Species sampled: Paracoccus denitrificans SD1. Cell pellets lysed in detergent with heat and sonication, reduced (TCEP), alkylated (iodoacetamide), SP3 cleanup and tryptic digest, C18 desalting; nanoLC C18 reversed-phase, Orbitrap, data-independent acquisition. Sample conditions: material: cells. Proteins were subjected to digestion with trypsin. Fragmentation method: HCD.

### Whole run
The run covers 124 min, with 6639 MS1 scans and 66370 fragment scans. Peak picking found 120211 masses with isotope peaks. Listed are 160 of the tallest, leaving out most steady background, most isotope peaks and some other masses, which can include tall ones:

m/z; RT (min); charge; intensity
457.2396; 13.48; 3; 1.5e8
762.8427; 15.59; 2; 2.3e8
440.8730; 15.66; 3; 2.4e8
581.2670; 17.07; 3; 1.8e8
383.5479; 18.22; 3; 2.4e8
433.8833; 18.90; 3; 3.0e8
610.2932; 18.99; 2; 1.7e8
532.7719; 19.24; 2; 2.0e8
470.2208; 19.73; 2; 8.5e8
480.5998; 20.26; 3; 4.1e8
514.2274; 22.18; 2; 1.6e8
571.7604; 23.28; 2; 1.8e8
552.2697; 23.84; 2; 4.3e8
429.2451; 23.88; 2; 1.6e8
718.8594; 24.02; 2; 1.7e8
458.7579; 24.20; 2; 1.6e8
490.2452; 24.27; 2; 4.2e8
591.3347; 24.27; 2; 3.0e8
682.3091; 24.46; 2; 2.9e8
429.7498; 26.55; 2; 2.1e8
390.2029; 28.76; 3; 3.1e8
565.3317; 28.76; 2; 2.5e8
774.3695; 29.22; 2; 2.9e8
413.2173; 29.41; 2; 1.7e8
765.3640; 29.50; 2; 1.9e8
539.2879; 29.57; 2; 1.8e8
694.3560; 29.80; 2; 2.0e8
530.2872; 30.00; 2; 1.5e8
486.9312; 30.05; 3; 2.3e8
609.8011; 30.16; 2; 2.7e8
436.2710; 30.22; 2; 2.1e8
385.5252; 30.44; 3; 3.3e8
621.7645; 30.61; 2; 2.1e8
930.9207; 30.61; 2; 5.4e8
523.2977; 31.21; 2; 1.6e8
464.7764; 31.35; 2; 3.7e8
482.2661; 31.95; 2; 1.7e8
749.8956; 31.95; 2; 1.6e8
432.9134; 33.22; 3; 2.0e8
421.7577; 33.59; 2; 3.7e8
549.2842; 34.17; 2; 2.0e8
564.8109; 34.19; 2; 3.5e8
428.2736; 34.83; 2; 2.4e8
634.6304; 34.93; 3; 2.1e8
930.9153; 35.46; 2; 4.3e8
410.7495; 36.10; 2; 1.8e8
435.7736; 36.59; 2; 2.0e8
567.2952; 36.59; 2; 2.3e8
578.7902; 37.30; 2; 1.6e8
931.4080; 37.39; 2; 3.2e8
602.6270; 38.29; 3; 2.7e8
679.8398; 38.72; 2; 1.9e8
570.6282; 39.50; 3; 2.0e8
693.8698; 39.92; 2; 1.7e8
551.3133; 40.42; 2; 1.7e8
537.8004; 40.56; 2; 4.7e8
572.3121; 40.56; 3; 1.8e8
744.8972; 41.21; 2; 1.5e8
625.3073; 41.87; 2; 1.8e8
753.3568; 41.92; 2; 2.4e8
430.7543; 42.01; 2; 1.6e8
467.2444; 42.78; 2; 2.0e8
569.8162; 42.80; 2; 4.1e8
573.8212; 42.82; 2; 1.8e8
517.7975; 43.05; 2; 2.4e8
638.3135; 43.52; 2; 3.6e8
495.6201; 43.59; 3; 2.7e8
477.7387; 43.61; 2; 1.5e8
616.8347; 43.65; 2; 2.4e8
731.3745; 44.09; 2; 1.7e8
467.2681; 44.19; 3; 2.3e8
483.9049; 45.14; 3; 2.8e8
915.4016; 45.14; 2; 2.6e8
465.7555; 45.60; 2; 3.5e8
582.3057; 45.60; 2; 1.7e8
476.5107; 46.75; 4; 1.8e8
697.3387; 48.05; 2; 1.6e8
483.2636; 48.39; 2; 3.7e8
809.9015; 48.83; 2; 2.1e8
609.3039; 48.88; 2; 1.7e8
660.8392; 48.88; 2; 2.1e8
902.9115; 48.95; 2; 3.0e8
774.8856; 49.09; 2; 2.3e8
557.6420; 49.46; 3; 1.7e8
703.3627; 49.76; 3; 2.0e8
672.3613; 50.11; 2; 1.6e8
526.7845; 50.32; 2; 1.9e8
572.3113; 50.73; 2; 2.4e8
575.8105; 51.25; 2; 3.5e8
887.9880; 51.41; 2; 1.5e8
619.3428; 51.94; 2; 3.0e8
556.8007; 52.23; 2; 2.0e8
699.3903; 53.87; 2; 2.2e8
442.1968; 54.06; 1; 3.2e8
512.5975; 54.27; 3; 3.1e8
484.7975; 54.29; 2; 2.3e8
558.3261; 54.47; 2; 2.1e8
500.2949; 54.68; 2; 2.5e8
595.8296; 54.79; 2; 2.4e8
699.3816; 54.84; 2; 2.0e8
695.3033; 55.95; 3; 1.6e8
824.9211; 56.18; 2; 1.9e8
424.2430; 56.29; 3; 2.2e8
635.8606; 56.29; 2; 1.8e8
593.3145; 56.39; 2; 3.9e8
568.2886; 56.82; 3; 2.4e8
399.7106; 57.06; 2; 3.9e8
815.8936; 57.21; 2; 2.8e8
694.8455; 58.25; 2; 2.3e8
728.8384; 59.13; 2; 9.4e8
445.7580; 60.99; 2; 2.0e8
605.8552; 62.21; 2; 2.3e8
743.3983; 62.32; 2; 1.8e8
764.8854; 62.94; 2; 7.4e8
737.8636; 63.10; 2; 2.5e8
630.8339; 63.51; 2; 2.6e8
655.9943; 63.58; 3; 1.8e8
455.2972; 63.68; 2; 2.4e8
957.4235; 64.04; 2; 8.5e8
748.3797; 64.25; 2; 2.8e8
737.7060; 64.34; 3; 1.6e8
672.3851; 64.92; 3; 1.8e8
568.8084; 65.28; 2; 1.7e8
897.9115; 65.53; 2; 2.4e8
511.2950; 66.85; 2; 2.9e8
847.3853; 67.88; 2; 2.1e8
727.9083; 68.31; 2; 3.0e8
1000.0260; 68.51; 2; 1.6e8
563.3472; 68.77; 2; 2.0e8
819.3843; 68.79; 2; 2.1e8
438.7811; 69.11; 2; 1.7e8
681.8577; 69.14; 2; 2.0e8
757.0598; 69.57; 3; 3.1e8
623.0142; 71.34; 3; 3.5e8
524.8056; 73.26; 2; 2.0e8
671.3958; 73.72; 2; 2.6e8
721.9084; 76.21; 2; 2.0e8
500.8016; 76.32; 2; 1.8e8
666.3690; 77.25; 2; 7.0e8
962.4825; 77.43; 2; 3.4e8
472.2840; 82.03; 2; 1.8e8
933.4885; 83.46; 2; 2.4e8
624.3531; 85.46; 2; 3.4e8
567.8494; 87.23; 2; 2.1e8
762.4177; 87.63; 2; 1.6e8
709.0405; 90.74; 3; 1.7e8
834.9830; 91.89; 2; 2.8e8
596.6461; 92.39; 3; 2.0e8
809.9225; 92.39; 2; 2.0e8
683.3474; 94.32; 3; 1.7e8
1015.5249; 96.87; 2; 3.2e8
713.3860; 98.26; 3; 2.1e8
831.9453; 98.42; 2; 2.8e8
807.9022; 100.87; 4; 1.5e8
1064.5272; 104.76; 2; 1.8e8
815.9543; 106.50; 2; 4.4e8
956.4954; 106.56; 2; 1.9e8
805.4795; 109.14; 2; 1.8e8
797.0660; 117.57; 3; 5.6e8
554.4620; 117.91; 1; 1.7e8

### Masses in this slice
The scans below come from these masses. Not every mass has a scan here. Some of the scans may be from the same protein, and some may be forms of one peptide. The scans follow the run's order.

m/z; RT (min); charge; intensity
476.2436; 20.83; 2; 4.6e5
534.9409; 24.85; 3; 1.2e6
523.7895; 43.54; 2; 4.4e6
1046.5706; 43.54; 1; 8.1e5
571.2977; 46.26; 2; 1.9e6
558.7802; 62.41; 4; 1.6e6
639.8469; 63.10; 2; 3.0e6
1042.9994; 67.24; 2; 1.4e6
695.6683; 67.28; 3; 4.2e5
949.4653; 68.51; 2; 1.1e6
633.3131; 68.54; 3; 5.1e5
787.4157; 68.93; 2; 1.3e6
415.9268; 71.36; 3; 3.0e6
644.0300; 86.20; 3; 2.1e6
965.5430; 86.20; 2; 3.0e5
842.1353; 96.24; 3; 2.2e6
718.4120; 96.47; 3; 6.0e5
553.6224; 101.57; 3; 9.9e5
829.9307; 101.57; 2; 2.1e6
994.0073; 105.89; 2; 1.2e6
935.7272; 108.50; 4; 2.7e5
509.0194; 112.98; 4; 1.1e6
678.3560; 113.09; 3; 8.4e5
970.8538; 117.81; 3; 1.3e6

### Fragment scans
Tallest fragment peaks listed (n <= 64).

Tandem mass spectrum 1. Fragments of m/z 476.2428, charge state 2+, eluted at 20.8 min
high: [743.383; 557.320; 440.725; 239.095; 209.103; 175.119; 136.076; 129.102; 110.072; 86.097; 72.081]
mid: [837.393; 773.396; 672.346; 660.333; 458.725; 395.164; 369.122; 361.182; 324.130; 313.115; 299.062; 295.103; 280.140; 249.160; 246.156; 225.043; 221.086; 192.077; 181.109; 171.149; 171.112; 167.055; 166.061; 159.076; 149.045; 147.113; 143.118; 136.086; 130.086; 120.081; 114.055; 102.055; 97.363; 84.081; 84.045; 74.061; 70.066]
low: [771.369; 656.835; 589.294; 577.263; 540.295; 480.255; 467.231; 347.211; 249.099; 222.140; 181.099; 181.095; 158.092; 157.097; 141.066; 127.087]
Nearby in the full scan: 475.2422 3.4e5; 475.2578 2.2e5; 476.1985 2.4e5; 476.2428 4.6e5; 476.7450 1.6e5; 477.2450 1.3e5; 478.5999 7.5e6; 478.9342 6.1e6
Interpretation: AHADPVWR [99%]
Fragment matches: 175.12 -> y1; 557.32 -> y4; 672.35 -> y5; 743.38 -> y6; 440.73 -> y7++; 209.10 -> b2; 280.14 -> b3; 395.16 -> b4; 158.09 -> y1-NH3; 540.30 -> y4-NH3; 181.11 -> a2; 324.13 -> internal HAD; 70.07 -> imm(P); 72.08 -> imm(V); 110.07 -> imm(H)

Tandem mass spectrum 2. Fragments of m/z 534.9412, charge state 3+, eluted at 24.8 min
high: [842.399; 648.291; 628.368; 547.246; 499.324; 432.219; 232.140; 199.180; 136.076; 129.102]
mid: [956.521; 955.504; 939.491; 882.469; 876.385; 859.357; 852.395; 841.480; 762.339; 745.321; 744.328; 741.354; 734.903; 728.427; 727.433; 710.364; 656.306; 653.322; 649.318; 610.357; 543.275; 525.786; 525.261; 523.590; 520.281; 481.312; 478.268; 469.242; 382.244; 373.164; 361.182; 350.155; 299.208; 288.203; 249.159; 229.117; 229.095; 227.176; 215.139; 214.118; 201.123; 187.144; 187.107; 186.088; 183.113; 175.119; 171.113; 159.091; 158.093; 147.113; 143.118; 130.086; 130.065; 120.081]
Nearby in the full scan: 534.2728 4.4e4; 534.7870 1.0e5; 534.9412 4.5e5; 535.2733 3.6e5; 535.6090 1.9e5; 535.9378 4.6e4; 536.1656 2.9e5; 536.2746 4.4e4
Interpretation: KGLTVEVNNTDAEGR [99%]
Fragment matches: 175.12 -> y1; 232.14 -> y2; 361.18 -> y3; 432.22 -> y4; 547.25 -> y5; 648.29 -> y6; 762.34 -> y7; 876.39 -> y8; 299.21 -> b3; 499.32 -> b5; 628.37 -> b6; 727.43 -> b7; 841.48 -> b8; 955.50 -> b9; 478.27 -> b9++; 158.09 -> y1-NH3; 744.33 -> y7-H2O; 745.32 -> y7-NH3; 373.16 -> y7-NH3++; 859.36 -> y8-NH3; 382.24 -> b4-H2O; 481.31 -> b5-H2O; 610.36 -> b6-H2O; 520.28 -> b10-NH3++; 143.12 -> internal GL-CO; 171.11 -> internal GL; 183.11 -> internal TV-H2O; 187.14 -> internal LT-CO; 201.12 -> internal TV; 214.12 -> internal VN; 215.14 -> internal LT; 229.12 -> internal VE

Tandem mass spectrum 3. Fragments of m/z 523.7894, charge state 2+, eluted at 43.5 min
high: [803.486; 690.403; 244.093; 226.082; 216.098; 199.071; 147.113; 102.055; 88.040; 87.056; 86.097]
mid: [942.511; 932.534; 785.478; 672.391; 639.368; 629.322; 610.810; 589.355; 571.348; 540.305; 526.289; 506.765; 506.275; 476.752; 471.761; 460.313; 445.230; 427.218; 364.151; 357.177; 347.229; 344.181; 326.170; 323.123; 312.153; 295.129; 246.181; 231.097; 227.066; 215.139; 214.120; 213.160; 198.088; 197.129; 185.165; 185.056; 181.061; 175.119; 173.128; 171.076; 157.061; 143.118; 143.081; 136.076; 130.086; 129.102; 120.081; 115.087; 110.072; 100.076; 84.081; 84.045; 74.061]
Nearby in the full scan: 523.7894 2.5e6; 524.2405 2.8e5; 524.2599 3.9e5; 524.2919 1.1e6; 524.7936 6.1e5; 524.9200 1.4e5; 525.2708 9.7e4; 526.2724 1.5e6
Interpretation: NELTELTVK [99%]
Fragment matches: 147.11 -> y1; 246.18 -> y2; 347.23 -> y3; 460.31 -> y4; 589.36 -> y5; 690.40 -> y6; 803.49 -> y7; 932.53 -> y8; 244.09 -> b2; 357.18 -> b3; 129.10 -> y1-H2O; 130.09 -> y1-NH3; 571.35 -> y5-H2O; 672.39 -> y6-H2O; 785.48 -> y7-H2O; 226.08 -> b2-H2O; 227.07 -> b2-NH3; 87.06 -> a1; 216.10 -> a2; 197.13 -> internal LT-H2O; 215.14 -> internal LT; 231.10 -> internal TE; 326.17 -> internal ELT-H2O; 344.18 -> internal ELT; 445.23 -> internal TELT; 74.06 -> imm(T); 84.05 -> imm(E-H2O); 84.08 -> imm(K-NH3); 86.10 -> imm(L/I); 102.06 -> imm(E)

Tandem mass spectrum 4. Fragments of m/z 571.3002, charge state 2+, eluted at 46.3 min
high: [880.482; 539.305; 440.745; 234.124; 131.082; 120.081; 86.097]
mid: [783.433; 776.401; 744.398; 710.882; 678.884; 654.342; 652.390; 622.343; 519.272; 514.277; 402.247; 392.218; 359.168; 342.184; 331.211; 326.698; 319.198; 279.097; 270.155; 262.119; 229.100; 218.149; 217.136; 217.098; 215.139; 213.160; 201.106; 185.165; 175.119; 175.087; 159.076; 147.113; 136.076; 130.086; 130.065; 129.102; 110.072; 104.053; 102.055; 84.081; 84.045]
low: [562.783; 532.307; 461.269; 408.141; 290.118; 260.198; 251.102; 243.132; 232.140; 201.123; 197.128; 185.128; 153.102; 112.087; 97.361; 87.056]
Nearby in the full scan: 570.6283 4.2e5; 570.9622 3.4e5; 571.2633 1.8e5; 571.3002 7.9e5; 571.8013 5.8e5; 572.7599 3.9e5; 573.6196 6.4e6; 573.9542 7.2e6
Interpretation: NFPMIHAVGR [99%]
Fragment matches: 175.12 -> y1; 232.14 -> y2; 331.21 -> y3; 402.25 -> y4; 539.31 -> y5; 270.16 -> y5++; 652.39 -> y6; 326.70 -> y6++; 783.43 -> y7; 392.22 -> y7++; 880.48 -> y8; 440.75 -> y8++; 514.28 -> y9++; 262.12 -> b2; 359.17 -> b3; 87.06 -> a1; 234.12 -> a2; 562.78 -> prec-NH3++; 201.11 -> internal PM-CO; 229.10 -> internal PM; 342.18 -> internal PMI; 86.10 -> imm(L/I); 104.05 -> imm(M); 110.07 -> imm(H); 112.09 -> imm(R-NH3); 120.08 -> imm(F)

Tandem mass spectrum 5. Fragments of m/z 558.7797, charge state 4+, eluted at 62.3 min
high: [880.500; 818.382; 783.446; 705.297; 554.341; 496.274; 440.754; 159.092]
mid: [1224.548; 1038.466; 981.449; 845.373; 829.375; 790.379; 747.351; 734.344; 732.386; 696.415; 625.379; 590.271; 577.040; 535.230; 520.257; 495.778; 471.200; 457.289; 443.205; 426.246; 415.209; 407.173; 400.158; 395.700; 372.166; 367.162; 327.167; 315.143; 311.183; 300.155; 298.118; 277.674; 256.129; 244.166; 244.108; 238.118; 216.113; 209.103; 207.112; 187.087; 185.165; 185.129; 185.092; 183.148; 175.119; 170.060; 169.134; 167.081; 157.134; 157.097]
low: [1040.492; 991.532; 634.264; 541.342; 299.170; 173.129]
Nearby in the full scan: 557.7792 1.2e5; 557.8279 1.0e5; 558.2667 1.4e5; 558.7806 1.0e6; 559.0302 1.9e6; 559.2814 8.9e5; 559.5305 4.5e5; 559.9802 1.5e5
Interpretation: AYAHFDIYGWQPSAAPGRPK [99%]
Fragment matches: 244.17 -> y2; 457.29 -> y4; 554.34 -> y5; 277.67 -> y5++; 625.38 -> y6; 696.42 -> y7; 783.45 -> y8; 880.50 -> y9; 440.75 -> y9++; 443.21 -> b4; 590.27 -> b5; 705.30 -> b6; 818.38 -> b7; 981.45 -> b8; 1038.47 -> b9; 1224.55 -> b10; 991.53 -> y10-NH3; 495.78 -> y10-H2O++; 496.27 -> y10-NH3++; 207.11 -> a2; 415.21 -> a4; 157.10 -> internal PS-CO; 167.08 -> internal PS-H2O; 185.09 -> internal PS; 209.10 -> internal AH; 216.11 -> internal GW-CO; 238.12 -> internal PSA-H2O; 244.11 -> internal GW; 256.13 -> internal PSA; 311.18 -> internal PGR; 315.14 -> internal WQ; 327.17 -> internal PSAA; 372.17 -> internal YAH; 407.17 -> internal YGW; 471.20 -> internal AHFD; 520.26 -> internal IYGW; 535.23 -> internal YGWQ; 159.09 -> imm(W)

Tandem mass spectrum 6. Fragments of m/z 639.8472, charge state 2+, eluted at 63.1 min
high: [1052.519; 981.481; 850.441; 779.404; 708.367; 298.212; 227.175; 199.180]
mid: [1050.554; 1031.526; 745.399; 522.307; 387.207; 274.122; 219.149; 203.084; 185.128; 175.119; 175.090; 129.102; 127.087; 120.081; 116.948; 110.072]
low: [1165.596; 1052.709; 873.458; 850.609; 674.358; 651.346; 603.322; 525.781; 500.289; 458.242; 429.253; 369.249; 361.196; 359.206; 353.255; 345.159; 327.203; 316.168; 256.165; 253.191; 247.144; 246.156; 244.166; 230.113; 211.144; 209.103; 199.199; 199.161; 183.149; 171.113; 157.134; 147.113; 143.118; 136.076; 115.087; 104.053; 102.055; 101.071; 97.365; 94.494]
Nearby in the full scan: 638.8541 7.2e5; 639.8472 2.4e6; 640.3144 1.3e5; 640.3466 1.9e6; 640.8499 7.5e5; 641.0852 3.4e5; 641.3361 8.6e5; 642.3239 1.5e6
Interpretation: LIAMAAGEYLAR [99%]
Fragment matches: 175.12 -> y1; 246.16 -> y2; 522.31 -> y4; 651.35 -> y5; 708.37 -> y6; 779.40 -> y7; 850.44 -> y8; 981.48 -> y9; 1052.52 -> y10; 1165.60 -> y11; 227.18 -> b2; 298.21 -> b3; 429.25 -> b4; 500.29 -> b5; 199.18 -> a2; 157.13 -> internal IA-CO; 175.09 -> internal AM-CO; 185.13 -> internal IA; 203.08 -> internal AM; 274.12 -> internal AMA; 316.17 -> internal IAM; 345.16 -> internal AMAA; 387.21 -> internal IAMA; 102.06 -> imm(E); 104.05 -> imm(M); 136.08 -> imm(Y)

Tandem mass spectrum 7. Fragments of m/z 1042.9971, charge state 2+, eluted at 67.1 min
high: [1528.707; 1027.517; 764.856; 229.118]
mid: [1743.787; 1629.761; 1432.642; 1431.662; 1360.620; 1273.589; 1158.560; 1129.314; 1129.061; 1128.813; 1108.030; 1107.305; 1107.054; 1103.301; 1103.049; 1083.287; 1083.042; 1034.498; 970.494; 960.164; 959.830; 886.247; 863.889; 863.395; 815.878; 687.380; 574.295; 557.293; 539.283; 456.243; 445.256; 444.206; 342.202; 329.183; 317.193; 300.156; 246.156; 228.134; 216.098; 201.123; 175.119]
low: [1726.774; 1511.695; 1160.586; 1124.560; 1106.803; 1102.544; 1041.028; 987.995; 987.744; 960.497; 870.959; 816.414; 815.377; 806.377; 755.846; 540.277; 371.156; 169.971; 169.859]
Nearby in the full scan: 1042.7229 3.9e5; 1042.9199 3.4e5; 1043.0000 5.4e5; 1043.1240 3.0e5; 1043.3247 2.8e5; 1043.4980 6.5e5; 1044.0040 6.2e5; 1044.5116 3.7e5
Interpretation: DLINTPASDMGPGELEQAAR [99%]
Fragment matches: 175.12 -> y1; 246.16 -> y2; 317.19 -> y3; 445.26 -> y4; 574.30 -> y5; 687.38 -> y6; 816.41 -> y7; 970.49 -> y9; 1027.52 -> y10; 1158.56 -> y11; 1273.59 -> y12; 1360.62 -> y13; 1431.66 -> y14; 1528.71 -> y15; 764.86 -> y15++; 1629.76 -> y16; 815.38 -> y16++; 1743.79 -> y17; 229.12 -> b2; 342.20 -> b3; 456.24 -> b4; 557.29 -> b5; 1511.70 -> b15; 755.85 -> y15-H2O++; 806.38 -> y16-H2O++; 1726.77 -> y17-NH3; 863.40 -> y17-H2O++; 863.89 -> y17-NH3++; 539.28 -> b5-H2O; 201.12 -> a2; 1034.50 -> prec-NH3++; 216.10 -> internal NT; 228.13 -> internal IN; 300.16 -> internal GEL; 329.18 -> internal INT; 371.16 -> internal PASD; 815.88 -> y16++ isotope

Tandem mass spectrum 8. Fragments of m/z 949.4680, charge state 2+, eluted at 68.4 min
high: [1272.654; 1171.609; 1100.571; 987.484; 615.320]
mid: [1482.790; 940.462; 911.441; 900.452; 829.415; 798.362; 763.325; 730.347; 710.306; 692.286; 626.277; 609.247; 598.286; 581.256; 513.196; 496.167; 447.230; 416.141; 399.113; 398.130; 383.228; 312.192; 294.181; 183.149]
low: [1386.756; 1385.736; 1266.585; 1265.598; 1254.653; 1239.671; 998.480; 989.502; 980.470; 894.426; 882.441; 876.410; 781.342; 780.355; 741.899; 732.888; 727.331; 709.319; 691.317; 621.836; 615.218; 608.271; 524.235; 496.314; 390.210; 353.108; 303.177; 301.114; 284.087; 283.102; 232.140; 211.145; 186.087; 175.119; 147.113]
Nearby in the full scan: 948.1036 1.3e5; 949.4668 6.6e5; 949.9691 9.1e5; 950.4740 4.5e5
Interpretation: QGDDPITALSAVDPAGSAGR [99%]
Fragment matches: 175.12 -> y1; 232.14 -> y2; 303.18 -> y3; 390.21 -> y4; 447.23 -> y5; 615.32 -> y7; 730.35 -> y8; 829.42 -> y9; 900.45 -> y10; 987.48 -> y11; 1100.57 -> y12; 1171.61 -> y13; 1272.65 -> y14; 1385.74 -> y15; 1482.79 -> y16; 741.90 -> y16++; 186.09 -> b2; 301.11 -> b3; 416.14 -> b4; 513.20 -> b5; 626.28 -> b6; 727.33 -> b7; 798.36 -> b8; 911.44 -> b9; 998.48 -> b10; 882.44 -> y10-H2O; 1254.65 -> y14-H2O; 732.89 -> y16-H2O++; 283.10 -> b3-H2O; 284.09 -> b3-NH3; 398.13 -> b4-H2O; 399.11 -> b4-NH3; 496.17 -> b5-NH3; 608.27 -> b6-H2O; 609.25 -> b6-NH3; 709.32 -> b7-H2O; 710.31 -> b7-NH3; 780.36 -> b8-H2O; 781.34 -> b8-NH3; 894.43 -> b9-NH3; 980.47 -> b10-H2O; 1265.60 -> b13-H2O; 1266.59 -> b13-NH3; 598.29 -> a6; 940.46 -> prec-H2O++; 183.15 -> internal PI-CO; 211.15 -> internal PI; 294.18 -> internal PIT-H2O; 312.19 -> internal PIT; 383.23 -> internal PITA; 496.31 -> internal PITAL

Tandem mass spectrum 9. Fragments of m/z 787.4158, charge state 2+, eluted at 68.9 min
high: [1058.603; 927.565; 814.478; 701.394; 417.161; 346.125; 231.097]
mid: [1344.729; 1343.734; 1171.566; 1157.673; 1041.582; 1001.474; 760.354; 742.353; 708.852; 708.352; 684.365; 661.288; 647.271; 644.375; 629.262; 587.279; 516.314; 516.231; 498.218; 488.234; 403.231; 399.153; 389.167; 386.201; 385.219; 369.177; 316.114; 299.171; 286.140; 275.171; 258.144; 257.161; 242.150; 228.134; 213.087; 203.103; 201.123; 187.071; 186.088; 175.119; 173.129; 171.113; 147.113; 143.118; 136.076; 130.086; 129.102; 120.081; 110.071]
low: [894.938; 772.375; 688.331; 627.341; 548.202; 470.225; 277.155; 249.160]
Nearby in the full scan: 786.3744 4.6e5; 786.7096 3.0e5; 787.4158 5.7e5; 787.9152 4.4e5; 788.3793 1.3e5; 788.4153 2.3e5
Interpretation: TEDAVMLIGQIQQK [99%]
Fragment matches: 147.11 -> y1; 275.17 -> y2; 403.23 -> y3; 516.31 -> y4; 644.38 -> y5; 701.39 -> y6; 814.48 -> y7; 927.57 -> y8; 1058.60 -> y9; 1157.67 -> y10; 1343.73 -> y12; 231.10 -> b2; 346.13 -> b3; 417.16 -> b4; 516.23 -> b5; 647.27 -> b6; 760.35 -> b7; 129.10 -> y1-H2O; 130.09 -> y1-NH3; 257.16 -> y2-H2O; 258.14 -> y2-NH3; 385.22 -> y3-H2O; 386.20 -> y3-NH3; 627.34 -> y5-NH3; 684.37 -> y6-NH3; 1041.58 -> y9-NH3; 213.09 -> b2-H2O; 399.15 -> b4-H2O; 498.22 -> b5-H2O; 629.26 -> b6-H2O; 203.10 -> a2; 389.17 -> a4; 488.23 -> a5; 143.12 -> internal AV-CO; 171.11 -> internal AV; 186.09 -> internal GQ; 187.07 -> internal DA; 242.15 -> internal QI; 286.14 -> internal DAV; 299.17 -> internal IGQ; 316.11 -> internal EDA; 1344.73 -> y12 isotope

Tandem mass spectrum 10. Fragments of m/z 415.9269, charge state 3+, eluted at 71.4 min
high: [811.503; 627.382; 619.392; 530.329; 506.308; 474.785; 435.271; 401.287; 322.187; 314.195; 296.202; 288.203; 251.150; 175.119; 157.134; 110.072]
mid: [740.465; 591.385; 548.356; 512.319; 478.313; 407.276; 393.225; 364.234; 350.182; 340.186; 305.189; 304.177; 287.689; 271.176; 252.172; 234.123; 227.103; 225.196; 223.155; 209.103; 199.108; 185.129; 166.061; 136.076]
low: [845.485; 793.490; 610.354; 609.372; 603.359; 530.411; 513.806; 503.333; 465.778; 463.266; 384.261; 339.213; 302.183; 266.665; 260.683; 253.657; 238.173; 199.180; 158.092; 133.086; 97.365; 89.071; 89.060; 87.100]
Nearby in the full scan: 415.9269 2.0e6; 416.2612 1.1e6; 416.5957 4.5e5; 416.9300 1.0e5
Interpretation: AILHALPEILR [99%]
Fragment matches: 175.12 -> y1; 288.20 -> y2; 401.29 -> y3; 530.33 -> y4; 627.38 -> y5; 314.20 -> y5++; 740.47 -> y6; 811.50 -> y7; 474.79 -> y8++; 185.13 -> b2; 435.27 -> b4; 506.31 -> b5; 253.66 -> b5++; 619.39 -> b6; 845.49 -> b8; 158.09 -> y1-NH3; 271.18 -> y2-NH3; 384.26 -> y3-NH3; 512.32 -> y4-H2O; 609.37 -> y5-H2O; 610.35 -> y5-NH3; 305.19 -> y5-H2O++; 793.49 -> y7-H2O; 465.78 -> y8-H2O++; 157.13 -> a2; 407.28 -> a4; 478.31 -> a5; 199.11 -> internal PE-CO; 209.10 -> internal HA; 223.16 -> internal LH-CO; 227.10 -> internal PE; 251.15 -> internal LH; 322.19 -> internal LHA; 340.19 -> internal LPE; 364.23 -> internal ILH; 110.07 -> imm(H)

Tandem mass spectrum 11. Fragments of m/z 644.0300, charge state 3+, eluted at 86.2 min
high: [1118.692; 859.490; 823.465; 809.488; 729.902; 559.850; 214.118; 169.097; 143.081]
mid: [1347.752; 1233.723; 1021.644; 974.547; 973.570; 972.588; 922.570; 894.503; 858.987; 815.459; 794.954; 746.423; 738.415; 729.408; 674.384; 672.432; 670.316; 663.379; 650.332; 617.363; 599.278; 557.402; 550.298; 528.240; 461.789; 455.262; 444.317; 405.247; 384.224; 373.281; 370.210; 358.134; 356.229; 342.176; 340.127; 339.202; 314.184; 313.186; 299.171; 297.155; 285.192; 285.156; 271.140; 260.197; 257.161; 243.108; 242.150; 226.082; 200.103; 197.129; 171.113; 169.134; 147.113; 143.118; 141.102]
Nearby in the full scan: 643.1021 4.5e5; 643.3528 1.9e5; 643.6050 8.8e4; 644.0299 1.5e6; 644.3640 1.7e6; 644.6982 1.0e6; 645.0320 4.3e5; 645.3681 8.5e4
Interpretation: AAAAGLQNDPVLHDLALLK [99%]
Fragment matches: 147.11 -> y1; 260.20 -> y2; 373.28 -> y3; 444.32 -> y4; 557.40 -> y5; 672.43 -> y6; 809.49 -> y7; 405.25 -> y7++; 922.57 -> y8; 461.79 -> y8++; 1021.64 -> y9; 1118.69 -> y10; 559.85 -> y10++; 1233.72 -> y11; 617.36 -> y11++; 1347.75 -> y12; 674.38 -> y12++; 738.42 -> y13++; 794.95 -> y14++; 823.47 -> y15++; 858.99 -> y16++; 894.50 -> y17++; 143.08 -> b2; 214.12 -> b3; 285.16 -> b4; 342.18 -> b5; 455.26 -> b6; 729.41 -> y13-H2O++; 729.90 -> y13-NH3++; 257.16 -> a4; 314.18 -> a5; 143.12 -> internal GL-CO; 169.13 -> internal PV-CO; 171.11 -> internal GL; 197.13 -> internal PV; 200.10 -> internal AAG; 242.15 -> internal LQ; 243.11 -> internal QN; 271.14 -> internal AAAG; 299.17 -> internal GLQ; 313.19 -> internal AAGL; 358.13 -> internal QND; 370.21 -> internal AGLQ; 859.49 -> y16++ isotope

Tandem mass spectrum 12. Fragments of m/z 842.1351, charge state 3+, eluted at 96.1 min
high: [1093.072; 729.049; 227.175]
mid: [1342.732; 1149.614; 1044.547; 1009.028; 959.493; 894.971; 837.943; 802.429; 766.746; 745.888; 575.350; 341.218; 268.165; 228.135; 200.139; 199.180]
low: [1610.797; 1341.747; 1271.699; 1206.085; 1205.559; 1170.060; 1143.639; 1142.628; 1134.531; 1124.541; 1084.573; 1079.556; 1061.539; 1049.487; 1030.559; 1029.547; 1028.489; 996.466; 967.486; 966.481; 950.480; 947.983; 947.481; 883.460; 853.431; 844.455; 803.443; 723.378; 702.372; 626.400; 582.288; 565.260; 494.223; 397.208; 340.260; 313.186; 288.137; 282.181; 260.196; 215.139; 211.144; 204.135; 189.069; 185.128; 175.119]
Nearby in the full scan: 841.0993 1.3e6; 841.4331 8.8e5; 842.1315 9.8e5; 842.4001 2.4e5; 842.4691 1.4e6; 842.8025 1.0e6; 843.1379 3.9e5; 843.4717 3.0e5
Interpretation: ILIPAVENAISANAFRPGDVLTSR [99%]
Fragment matches: 175.12 -> y1; 575.35 -> y5; 844.46 -> y8; 702.37 -> y13++; 745.89 -> y14++; 802.43 -> y15++; 837.94 -> y16++; 894.97 -> y17++; 959.49 -> y18++; 1009.03 -> y19++; 1044.55 -> y20++; 1093.07 -> y21++; 729.05 -> y21+++; 1149.61 -> y22++; 766.75 -> y22+++; 227.18 -> b2; 340.26 -> b3; 950.48 -> y18-H2O++; 199.18 -> a2; 185.13 -> internal AI; 211.14 -> internal IP; 215.14 -> internal LT; 268.17 -> internal PAV; 282.18 -> internal IPA; 397.21 -> internal PAVE; 582.29 -> internal PAVENA

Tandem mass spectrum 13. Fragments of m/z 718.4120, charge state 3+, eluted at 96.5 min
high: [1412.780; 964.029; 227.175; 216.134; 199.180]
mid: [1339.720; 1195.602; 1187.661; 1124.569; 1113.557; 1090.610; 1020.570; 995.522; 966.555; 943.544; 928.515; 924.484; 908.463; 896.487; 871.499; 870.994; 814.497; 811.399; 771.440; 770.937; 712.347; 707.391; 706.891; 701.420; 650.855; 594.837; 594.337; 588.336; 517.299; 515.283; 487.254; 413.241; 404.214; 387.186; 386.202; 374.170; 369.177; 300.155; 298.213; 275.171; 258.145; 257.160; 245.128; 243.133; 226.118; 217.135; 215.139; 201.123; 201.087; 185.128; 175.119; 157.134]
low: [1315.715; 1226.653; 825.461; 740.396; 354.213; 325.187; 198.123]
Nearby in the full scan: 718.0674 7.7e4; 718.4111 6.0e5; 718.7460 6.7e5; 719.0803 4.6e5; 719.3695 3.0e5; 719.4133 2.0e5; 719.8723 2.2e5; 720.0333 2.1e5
Interpretation: LLADLSKPGAPFELLALEQK [99%]
Fragment matches: 275.17 -> y2; 404.21 -> y3; 517.30 -> y4; 588.34 -> y5; 701.42 -> y6; 814.50 -> y7; 943.54 -> y8; 1090.61 -> y9; 1187.66 -> y10; 594.34 -> y10++; 1315.72 -> y12; 1412.78 -> y13; 706.89 -> y13++; 770.94 -> y14++; 870.99 -> y16++; 928.52 -> y17++; 964.03 -> y18++; 1020.57 -> y19++; 227.18 -> b2; 298.21 -> b3; 413.24 -> b4; 966.56 -> b10; 1339.72 -> b13; 257.16 -> y2-H2O; 258.15 -> y2-NH3; 386.20 -> y3-H2O; 387.19 -> y3-NH3; 199.18 -> a2; 157.13 -> internal LA-CO; 185.13 -> internal LA; 198.12 -> internal SK-H2O; 201.12 -> internal LS; 215.14 -> internal EL-CO; 216.13 -> internal SK; 217.14 -> internal PF-CO; 226.12 -> internal PGA; 243.13 -> internal EL; 245.13 -> internal PF; 300.16 -> internal LAD; 354.21 -> internal KPGA; 374.17 -> internal PFE; 487.25 -> internal PFEL; 594.84 -> y10++ isotope; 707.39 -> y13++ isotope; 771.44 -> y14++ isotope; 871.50 -> y16++ isotope

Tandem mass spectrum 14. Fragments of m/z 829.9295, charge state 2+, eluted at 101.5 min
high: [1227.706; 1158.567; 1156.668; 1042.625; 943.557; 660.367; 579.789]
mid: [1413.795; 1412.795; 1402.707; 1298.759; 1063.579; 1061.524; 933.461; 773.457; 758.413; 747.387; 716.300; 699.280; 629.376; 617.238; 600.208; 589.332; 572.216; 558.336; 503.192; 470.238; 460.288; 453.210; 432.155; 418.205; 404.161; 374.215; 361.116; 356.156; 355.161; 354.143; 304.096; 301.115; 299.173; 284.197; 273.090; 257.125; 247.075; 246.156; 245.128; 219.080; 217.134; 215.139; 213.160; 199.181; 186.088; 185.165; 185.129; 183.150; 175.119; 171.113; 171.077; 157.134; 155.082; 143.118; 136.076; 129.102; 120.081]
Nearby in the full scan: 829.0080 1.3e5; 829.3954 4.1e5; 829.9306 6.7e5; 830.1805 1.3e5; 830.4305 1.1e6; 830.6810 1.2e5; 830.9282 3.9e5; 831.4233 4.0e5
Interpretation: DMGGAANVLGLAETLAR [99%]
Fragment matches: 175.12 -> y1; 246.16 -> y2; 460.29 -> y4; 589.33 -> y5; 660.37 -> y6; 773.46 -> y7; 943.56 -> y9; 1042.63 -> y10; 1156.67 -> y11; 1227.71 -> y12; 1412.80 -> y15; 247.08 -> b2; 304.10 -> b3; 361.12 -> b4; 432.16 -> b5; 503.19 -> b6; 617.24 -> b7; 716.30 -> b8; 600.21 -> b7-NH3; 699.28 -> b8-NH3; 219.08 -> a2; 404.16 -> a5; 143.12 -> internal LG-CO; 157.13 -> internal LA-CO; 171.11 -> internal LG; 185.13 -> internal LA; 185.17 -> internal VL-CO; 186.09 -> internal AN; 213.16 -> internal VL; 215.14 -> internal TL; 257.13 -> internal AAN; 284.20 -> internal LGL; 1413.80 -> y15 isotope

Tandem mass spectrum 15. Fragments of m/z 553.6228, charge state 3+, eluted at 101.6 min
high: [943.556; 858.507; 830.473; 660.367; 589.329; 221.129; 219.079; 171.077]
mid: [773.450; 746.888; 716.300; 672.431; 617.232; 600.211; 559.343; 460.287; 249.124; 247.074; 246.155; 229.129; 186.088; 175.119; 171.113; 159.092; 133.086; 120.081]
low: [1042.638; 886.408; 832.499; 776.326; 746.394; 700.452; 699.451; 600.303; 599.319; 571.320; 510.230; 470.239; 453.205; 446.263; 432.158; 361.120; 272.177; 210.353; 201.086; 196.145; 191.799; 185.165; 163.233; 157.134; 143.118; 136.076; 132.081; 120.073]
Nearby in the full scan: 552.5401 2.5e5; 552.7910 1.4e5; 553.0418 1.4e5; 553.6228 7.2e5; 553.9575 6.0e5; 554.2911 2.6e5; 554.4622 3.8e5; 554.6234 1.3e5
Same neutral mass as scan 14, at another charge and at about the same time. The peaks in common include that scan's b8, y1, y2, y4, y5, y6, y7 and y9.
Interpretation: DMGGAANVLGLAETLAR [99%]
Fragment matches: 175.12 -> y1; 246.16 -> y2; 460.29 -> y4; 589.33 -> y5; 660.37 -> y6; 773.45 -> y7; 830.47 -> y8; 943.56 -> y9; 247.07 -> b2; 361.12 -> b4; 432.16 -> b5; 617.23 -> b7; 716.30 -> b8; 886.41 -> b10; 229.13 -> y2-NH3; 571.32 -> y5-H2O; 600.21 -> b7-NH3; 219.08 -> a2; 143.12 -> internal LG-CO; 171.11 -> internal LG; 186.09 -> internal AN; 201.09 -> internal AE

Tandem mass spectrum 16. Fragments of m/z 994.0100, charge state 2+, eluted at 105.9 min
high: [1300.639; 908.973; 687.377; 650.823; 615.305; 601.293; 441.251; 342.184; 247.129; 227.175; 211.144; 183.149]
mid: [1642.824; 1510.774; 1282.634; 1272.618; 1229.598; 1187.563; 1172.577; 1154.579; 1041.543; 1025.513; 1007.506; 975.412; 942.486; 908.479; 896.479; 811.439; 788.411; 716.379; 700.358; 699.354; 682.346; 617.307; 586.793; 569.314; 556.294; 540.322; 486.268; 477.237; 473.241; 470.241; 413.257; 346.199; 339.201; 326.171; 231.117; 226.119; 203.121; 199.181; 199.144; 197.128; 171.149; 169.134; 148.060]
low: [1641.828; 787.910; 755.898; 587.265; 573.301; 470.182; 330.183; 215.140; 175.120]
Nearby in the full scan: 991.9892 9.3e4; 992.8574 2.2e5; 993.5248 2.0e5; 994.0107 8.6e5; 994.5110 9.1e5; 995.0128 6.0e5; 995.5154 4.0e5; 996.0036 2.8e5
Interpretation: ILVDDGSPVEFGAPLMVVE [99%]
Fragment matches: 148.06 -> y1; 247.13 -> y2; 346.20 -> y3; 477.24 -> y4; 687.38 -> y6; 227.18 -> b2; 556.29 -> b5; 700.36 -> b7; 896.48 -> b9; 1025.51 -> b10; 1172.58 -> b11; 1229.60 -> b12; 1300.64 -> b13; 1510.77 -> b15; 1641.83 -> b16; 682.35 -> b7-H2O; 1007.51 -> b10-H2O; 1154.58 -> b11-H2O; 1282.63 -> b13-H2O; 199.18 -> a2; 169.13 -> internal PV-CO; 171.15 -> internal VV-CO; 183.15 -> internal PL-CO; 197.13 -> internal PV; 199.14 -> internal VV; 203.12 -> internal MV-CO; 211.14 -> internal PL; 226.12 -> internal GAP; 231.12 -> internal MV; 326.17 -> internal PVE; 330.18 -> internal MVV; 339.20 -> internal GAPL; 342.18 -> internal PLM; 441.25 -> internal PLMV; 473.24 -> internal PVEF; 540.32 -> internal PLMVV; 601.29 -> internal PVEFGA; 1642.82 -> b16 isotope

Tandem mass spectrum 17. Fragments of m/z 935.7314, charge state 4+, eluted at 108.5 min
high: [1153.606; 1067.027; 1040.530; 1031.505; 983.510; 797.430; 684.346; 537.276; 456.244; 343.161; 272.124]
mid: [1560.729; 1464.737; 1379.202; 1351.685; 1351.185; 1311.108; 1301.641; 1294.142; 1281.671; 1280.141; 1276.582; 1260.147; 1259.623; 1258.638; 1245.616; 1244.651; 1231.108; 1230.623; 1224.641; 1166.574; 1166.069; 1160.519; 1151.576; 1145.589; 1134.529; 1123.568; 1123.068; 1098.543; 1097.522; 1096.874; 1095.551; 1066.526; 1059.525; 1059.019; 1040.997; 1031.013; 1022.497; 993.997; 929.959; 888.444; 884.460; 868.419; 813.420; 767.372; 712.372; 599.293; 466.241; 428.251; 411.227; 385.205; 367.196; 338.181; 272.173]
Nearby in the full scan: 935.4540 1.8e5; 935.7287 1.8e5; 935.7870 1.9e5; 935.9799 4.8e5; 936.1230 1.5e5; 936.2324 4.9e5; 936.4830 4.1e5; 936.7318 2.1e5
Interpretation: AAEALPAGNWHLANRPQGFDLTQGALGWLFAQYR [90%]
Fragment matches: 338.18 -> y2; 466.24 -> y3; 537.28 -> y4; 684.35 -> y5; 797.43 -> y6; 983.51 -> y7; 1040.53 -> y8; 1153.61 -> y9; 1224.64 -> y10; 1281.67 -> y11; 813.42 -> y21+++; 1095.55 -> y29+++; 272.12 -> b3; 343.16 -> b4; 456.24 -> b5; 1059.02 -> b20++; 1258.64 -> b24++; 1294.14 -> b25++; 1379.20 -> b27++; 1464.74 -> y25-NH3++; 428.25 -> a5; 385.21 -> internal AEAL; 411.23 -> internal EALP; 1059.53 -> b20++ isotope

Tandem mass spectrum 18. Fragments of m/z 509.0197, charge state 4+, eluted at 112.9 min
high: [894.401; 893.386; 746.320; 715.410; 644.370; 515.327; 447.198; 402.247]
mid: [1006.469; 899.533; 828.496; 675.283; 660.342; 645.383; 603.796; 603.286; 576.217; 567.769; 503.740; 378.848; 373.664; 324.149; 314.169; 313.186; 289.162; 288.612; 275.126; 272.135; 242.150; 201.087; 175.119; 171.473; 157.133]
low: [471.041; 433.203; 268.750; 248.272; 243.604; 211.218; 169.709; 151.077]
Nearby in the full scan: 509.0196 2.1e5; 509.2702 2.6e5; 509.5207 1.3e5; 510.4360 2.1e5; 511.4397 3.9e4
Interpretation: HHEGDVAFIQALAELLNR [99%]
Fragment matches: 175.12 -> y1; 289.16 -> y2; 402.25 -> y3; 515.33 -> y4; 644.37 -> y5; 715.41 -> y6; 828.50 -> y7; 899.53 -> y8; 275.13 -> b2; 576.22 -> b5; 288.61 -> b5++; 675.28 -> b6; 746.32 -> b7; 373.66 -> b7++; 893.39 -> b8; 447.20 -> b8++; 1006.47 -> b9; 503.74 -> b9++; 567.77 -> b10++; 378.85 -> b10+++; 603.29 -> b11++; 272.14 -> y2-NH3; 201.09 -> internal AE; 242.15 -> internal IQ; 313.19 -> internal IQA; 314.17 -> internal LAE

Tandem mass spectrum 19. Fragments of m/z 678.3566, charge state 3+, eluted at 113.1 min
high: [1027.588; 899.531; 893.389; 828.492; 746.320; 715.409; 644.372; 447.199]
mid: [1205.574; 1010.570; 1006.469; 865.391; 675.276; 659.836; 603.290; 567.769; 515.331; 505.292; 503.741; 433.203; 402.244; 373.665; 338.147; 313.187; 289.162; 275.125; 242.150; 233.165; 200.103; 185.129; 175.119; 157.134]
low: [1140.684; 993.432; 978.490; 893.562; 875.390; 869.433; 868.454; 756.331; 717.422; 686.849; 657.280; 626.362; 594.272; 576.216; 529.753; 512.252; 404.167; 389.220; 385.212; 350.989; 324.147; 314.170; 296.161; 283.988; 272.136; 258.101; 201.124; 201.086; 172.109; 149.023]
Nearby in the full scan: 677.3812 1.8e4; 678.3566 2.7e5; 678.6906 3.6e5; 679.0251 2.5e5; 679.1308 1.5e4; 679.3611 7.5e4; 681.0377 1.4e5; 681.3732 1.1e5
The same neutral mass as scan 18, in a different charge state and at about the same time. Recurring here: that scan's y1, y2, y3, y4, y5, y6, y7 and y8.
Interpretation: HHEGDVAFIQALAELLNR [99%]
Fragment matches: 175.12 -> y1; 289.16 -> y2; 402.24 -> y3; 515.33 -> y4; 644.37 -> y5; 715.41 -> y6; 828.49 -> y7; 899.53 -> y8; 1027.59 -> y9; 1140.68 -> y10; 275.13 -> b2; 404.17 -> b3; 576.22 -> b5; 338.15 -> b6++; 746.32 -> b7; 373.67 -> b7++; 893.39 -> b8; 447.20 -> b8++; 1006.47 -> b9; 503.74 -> b9++; 567.77 -> b10++; 1205.57 -> b11; 603.29 -> b11++; 659.84 -> b12++; 272.14 -> y2-NH3; 626.36 -> y5-H2O; 1010.57 -> y9-NH3; 505.29 -> y9-H2O++; 657.28 -> b6-H2O; 865.39 -> a8; 157.13 -> internal AL-CO; 172.11 -> internal QA-CO; 185.13 -> internal AL; 200.10 -> internal QA; 201.09 -> internal AE; 242.15 -> internal IQ; 296.16 -> internal LAE-H2O; 313.19 -> internal IQA; 314.17 -> internal LAE; 389.22 -> internal FIQ

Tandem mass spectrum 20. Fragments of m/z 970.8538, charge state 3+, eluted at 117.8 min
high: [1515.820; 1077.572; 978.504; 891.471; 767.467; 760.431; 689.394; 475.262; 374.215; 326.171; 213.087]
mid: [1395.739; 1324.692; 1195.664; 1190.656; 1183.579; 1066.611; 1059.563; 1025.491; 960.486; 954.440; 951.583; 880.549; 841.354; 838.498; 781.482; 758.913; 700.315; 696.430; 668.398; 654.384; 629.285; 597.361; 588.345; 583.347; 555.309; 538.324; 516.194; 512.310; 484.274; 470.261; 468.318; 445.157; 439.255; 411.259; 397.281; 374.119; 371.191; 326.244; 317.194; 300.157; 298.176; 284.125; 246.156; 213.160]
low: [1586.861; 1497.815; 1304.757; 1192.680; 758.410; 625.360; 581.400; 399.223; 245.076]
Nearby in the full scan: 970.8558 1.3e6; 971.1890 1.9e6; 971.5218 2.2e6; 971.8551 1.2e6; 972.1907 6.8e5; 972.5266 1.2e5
Interpretation: LVLADALALADEEAPDLLVSMATLTGAAR [99%]
Fragment matches: 246.16 -> y2; 317.19 -> y3; 374.22 -> y4; 475.26 -> y5; 588.35 -> y6; 689.39 -> y7; 760.43 -> y8; 891.47 -> y9; 978.50 -> y10; 1077.57 -> y11; 1190.66 -> y12; 1515.82 -> y15; 758.41 -> y15++; 1586.86 -> y16; 213.16 -> b2; 326.24 -> b3; 397.28 -> b4; 512.31 -> b5; 583.35 -> b6; 696.43 -> b7; 767.47 -> b8; 880.55 -> b9; 951.58 -> b10; 1066.61 -> b11; 1195.66 -> b12; 1324.69 -> b13; 1395.74 -> b14; 960.49 -> y10-H2O; 1059.56 -> y11-H2O; 1497.82 -> y15-H2O; 213.09 -> internal PD; 245.08 -> internal DE; 284.13 -> internal APD; 300.16 -> internal LAD; 326.17 -> internal PDL; 371.19 -> internal LADA; 374.12 -> internal DEE; 399.22 -> internal VLAD; 439.26 -> internal PDLL; 445.16 -> internal ADEE; 538.32 -> internal PDLLV; 625.36 -> internal PDLLVS; 758.91 -> y15++ isotope

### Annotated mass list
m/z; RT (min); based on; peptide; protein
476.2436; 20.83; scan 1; AHADPVWR; Leucyl aminopeptidase (A1B5J7)
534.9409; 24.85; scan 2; KGLTVEVNNTDAEGR; Leucyl aminopeptidase (A1B5J7)
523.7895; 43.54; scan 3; NELTELTVK; Biotin carboxyl carrier protein of acetyl-CoA carboxylase (A1B1I3)
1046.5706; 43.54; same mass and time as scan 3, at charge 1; NELTELTVK; Biotin carboxyl carrier protein of acetyl-CoA carboxylase (A1B1I3)
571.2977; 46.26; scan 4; NFPMIHAVGR; Leucyl aminopeptidase (A1B5J7)
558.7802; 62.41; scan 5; AYAHFDIYGWQPSAAPGRPK; Leucyl aminopeptidase (A1B5J7)
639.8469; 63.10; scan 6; LIAMAAGEYLAR; Leucyl aminopeptidase (A1B5J7)
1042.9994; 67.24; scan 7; DLINTPASDMGPGELEQAAR; Leucyl aminopeptidase (A1B5J7)
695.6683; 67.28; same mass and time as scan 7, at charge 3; DLINTPASDMGPGELEQAAR; Leucyl aminopeptidase (A1B5J7)
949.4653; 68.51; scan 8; QGDDPITALSAVDPAGSAGR; Ancillary SecYEG translocon subunit/Cell division coordinator CpoB TPR domain-containing protein (A1B4R8)
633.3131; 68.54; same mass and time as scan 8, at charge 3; QGDDPITALSAVDPAGSAGR; Ancillary SecYEG translocon subunit/Cell division coordinator CpoB TPR domain-containing protein (A1B4R8)
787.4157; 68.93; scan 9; TEDAVMLIGQIQQK; Ancillary SecYEG translocon subunit/Cell division coordinator CpoB TPR domain-containing protein (A1B4R8)
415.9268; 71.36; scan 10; AILHALPEILR; Leucyl aminopeptidase (A1B5J7)
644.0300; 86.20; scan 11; AAAAGLQNDPVLHDLALLK; Ancillary SecYEG translocon subunit/Cell division coordinator CpoB TPR domain-containing protein (A1B4R8)
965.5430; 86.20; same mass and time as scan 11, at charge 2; AAAAGLQNDPVLHDLALLK; Ancillary SecYEG translocon subunit/Cell division coordinator CpoB TPR domain-containing protein (A1B4R8)
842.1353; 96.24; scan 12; ILIPAVENAISANAFRPGDVLTSR; Leucyl aminopeptidase (A1B5J7)
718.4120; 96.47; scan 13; LLADLSKPGAPFELLALEQK; Ancillary SecYEG translocon subunit/Cell division coordinator CpoB TPR domain-containing protein (A1B4R8)
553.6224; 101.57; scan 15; DMGGAANVLGLAETLAR; Leucyl aminopeptidase (A1B5J7)
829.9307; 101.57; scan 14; DMGGAANVLGLAETLAR; Leucyl aminopeptidase (A1B5J7)
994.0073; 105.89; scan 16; ILVDDGSPVEFGAPLMVVE; Biotin carboxyl carrier protein of acetyl-CoA carboxylase (A1B1I3)
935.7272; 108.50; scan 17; AAEALPAGNWHLANRPQGFDLTQGALGWLFAQYR; Leucyl aminopeptidase (A1B5J7)
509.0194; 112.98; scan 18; HHEGDVAFIQALAELLNR; Biotin carboxyl carrier protein of acetyl-CoA carboxylase (A1B1I3)
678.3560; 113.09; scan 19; HHEGDVAFIQALAELLNR; Biotin carboxyl carrier protein of acetyl-CoA carboxylase (A1B1I3)
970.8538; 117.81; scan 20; LVLADALALADEEAPDLLVSMATLTGAAR; Leucyl aminopeptidase (A1B5J7)

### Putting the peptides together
- Scans 1, 2, 4, 5, 6, 7, 10, 12, 14, 15, 17 and 20: 11 peptides of Leucyl aminopeptidase (Pden_2707, A1B5J7). These scans cover residues 88-121, 146-177, 199-208, 256-272, 283-350, 377-384, 429-448 and 457-467 of its 467 residues.
- Scans 3, 16, 18 and 19: 3 peptides of Biotin carboxyl carrier protein of acetyl-CoA carboxylase (Pden_1272, A1B1I3). These scans cover residues 14-40 and 155-173 of its 173 residues.
- Scans 8, 9, 11 and 13: 4 peptides of Ancillary SecYEG translocon subunit/Cell division coordinator CpoB TPR domain-containing protein (Pden_2425, A1B4R8). These scans cover residues 84-103, 130-148, 165-184 and 194-207 of its 246 residues.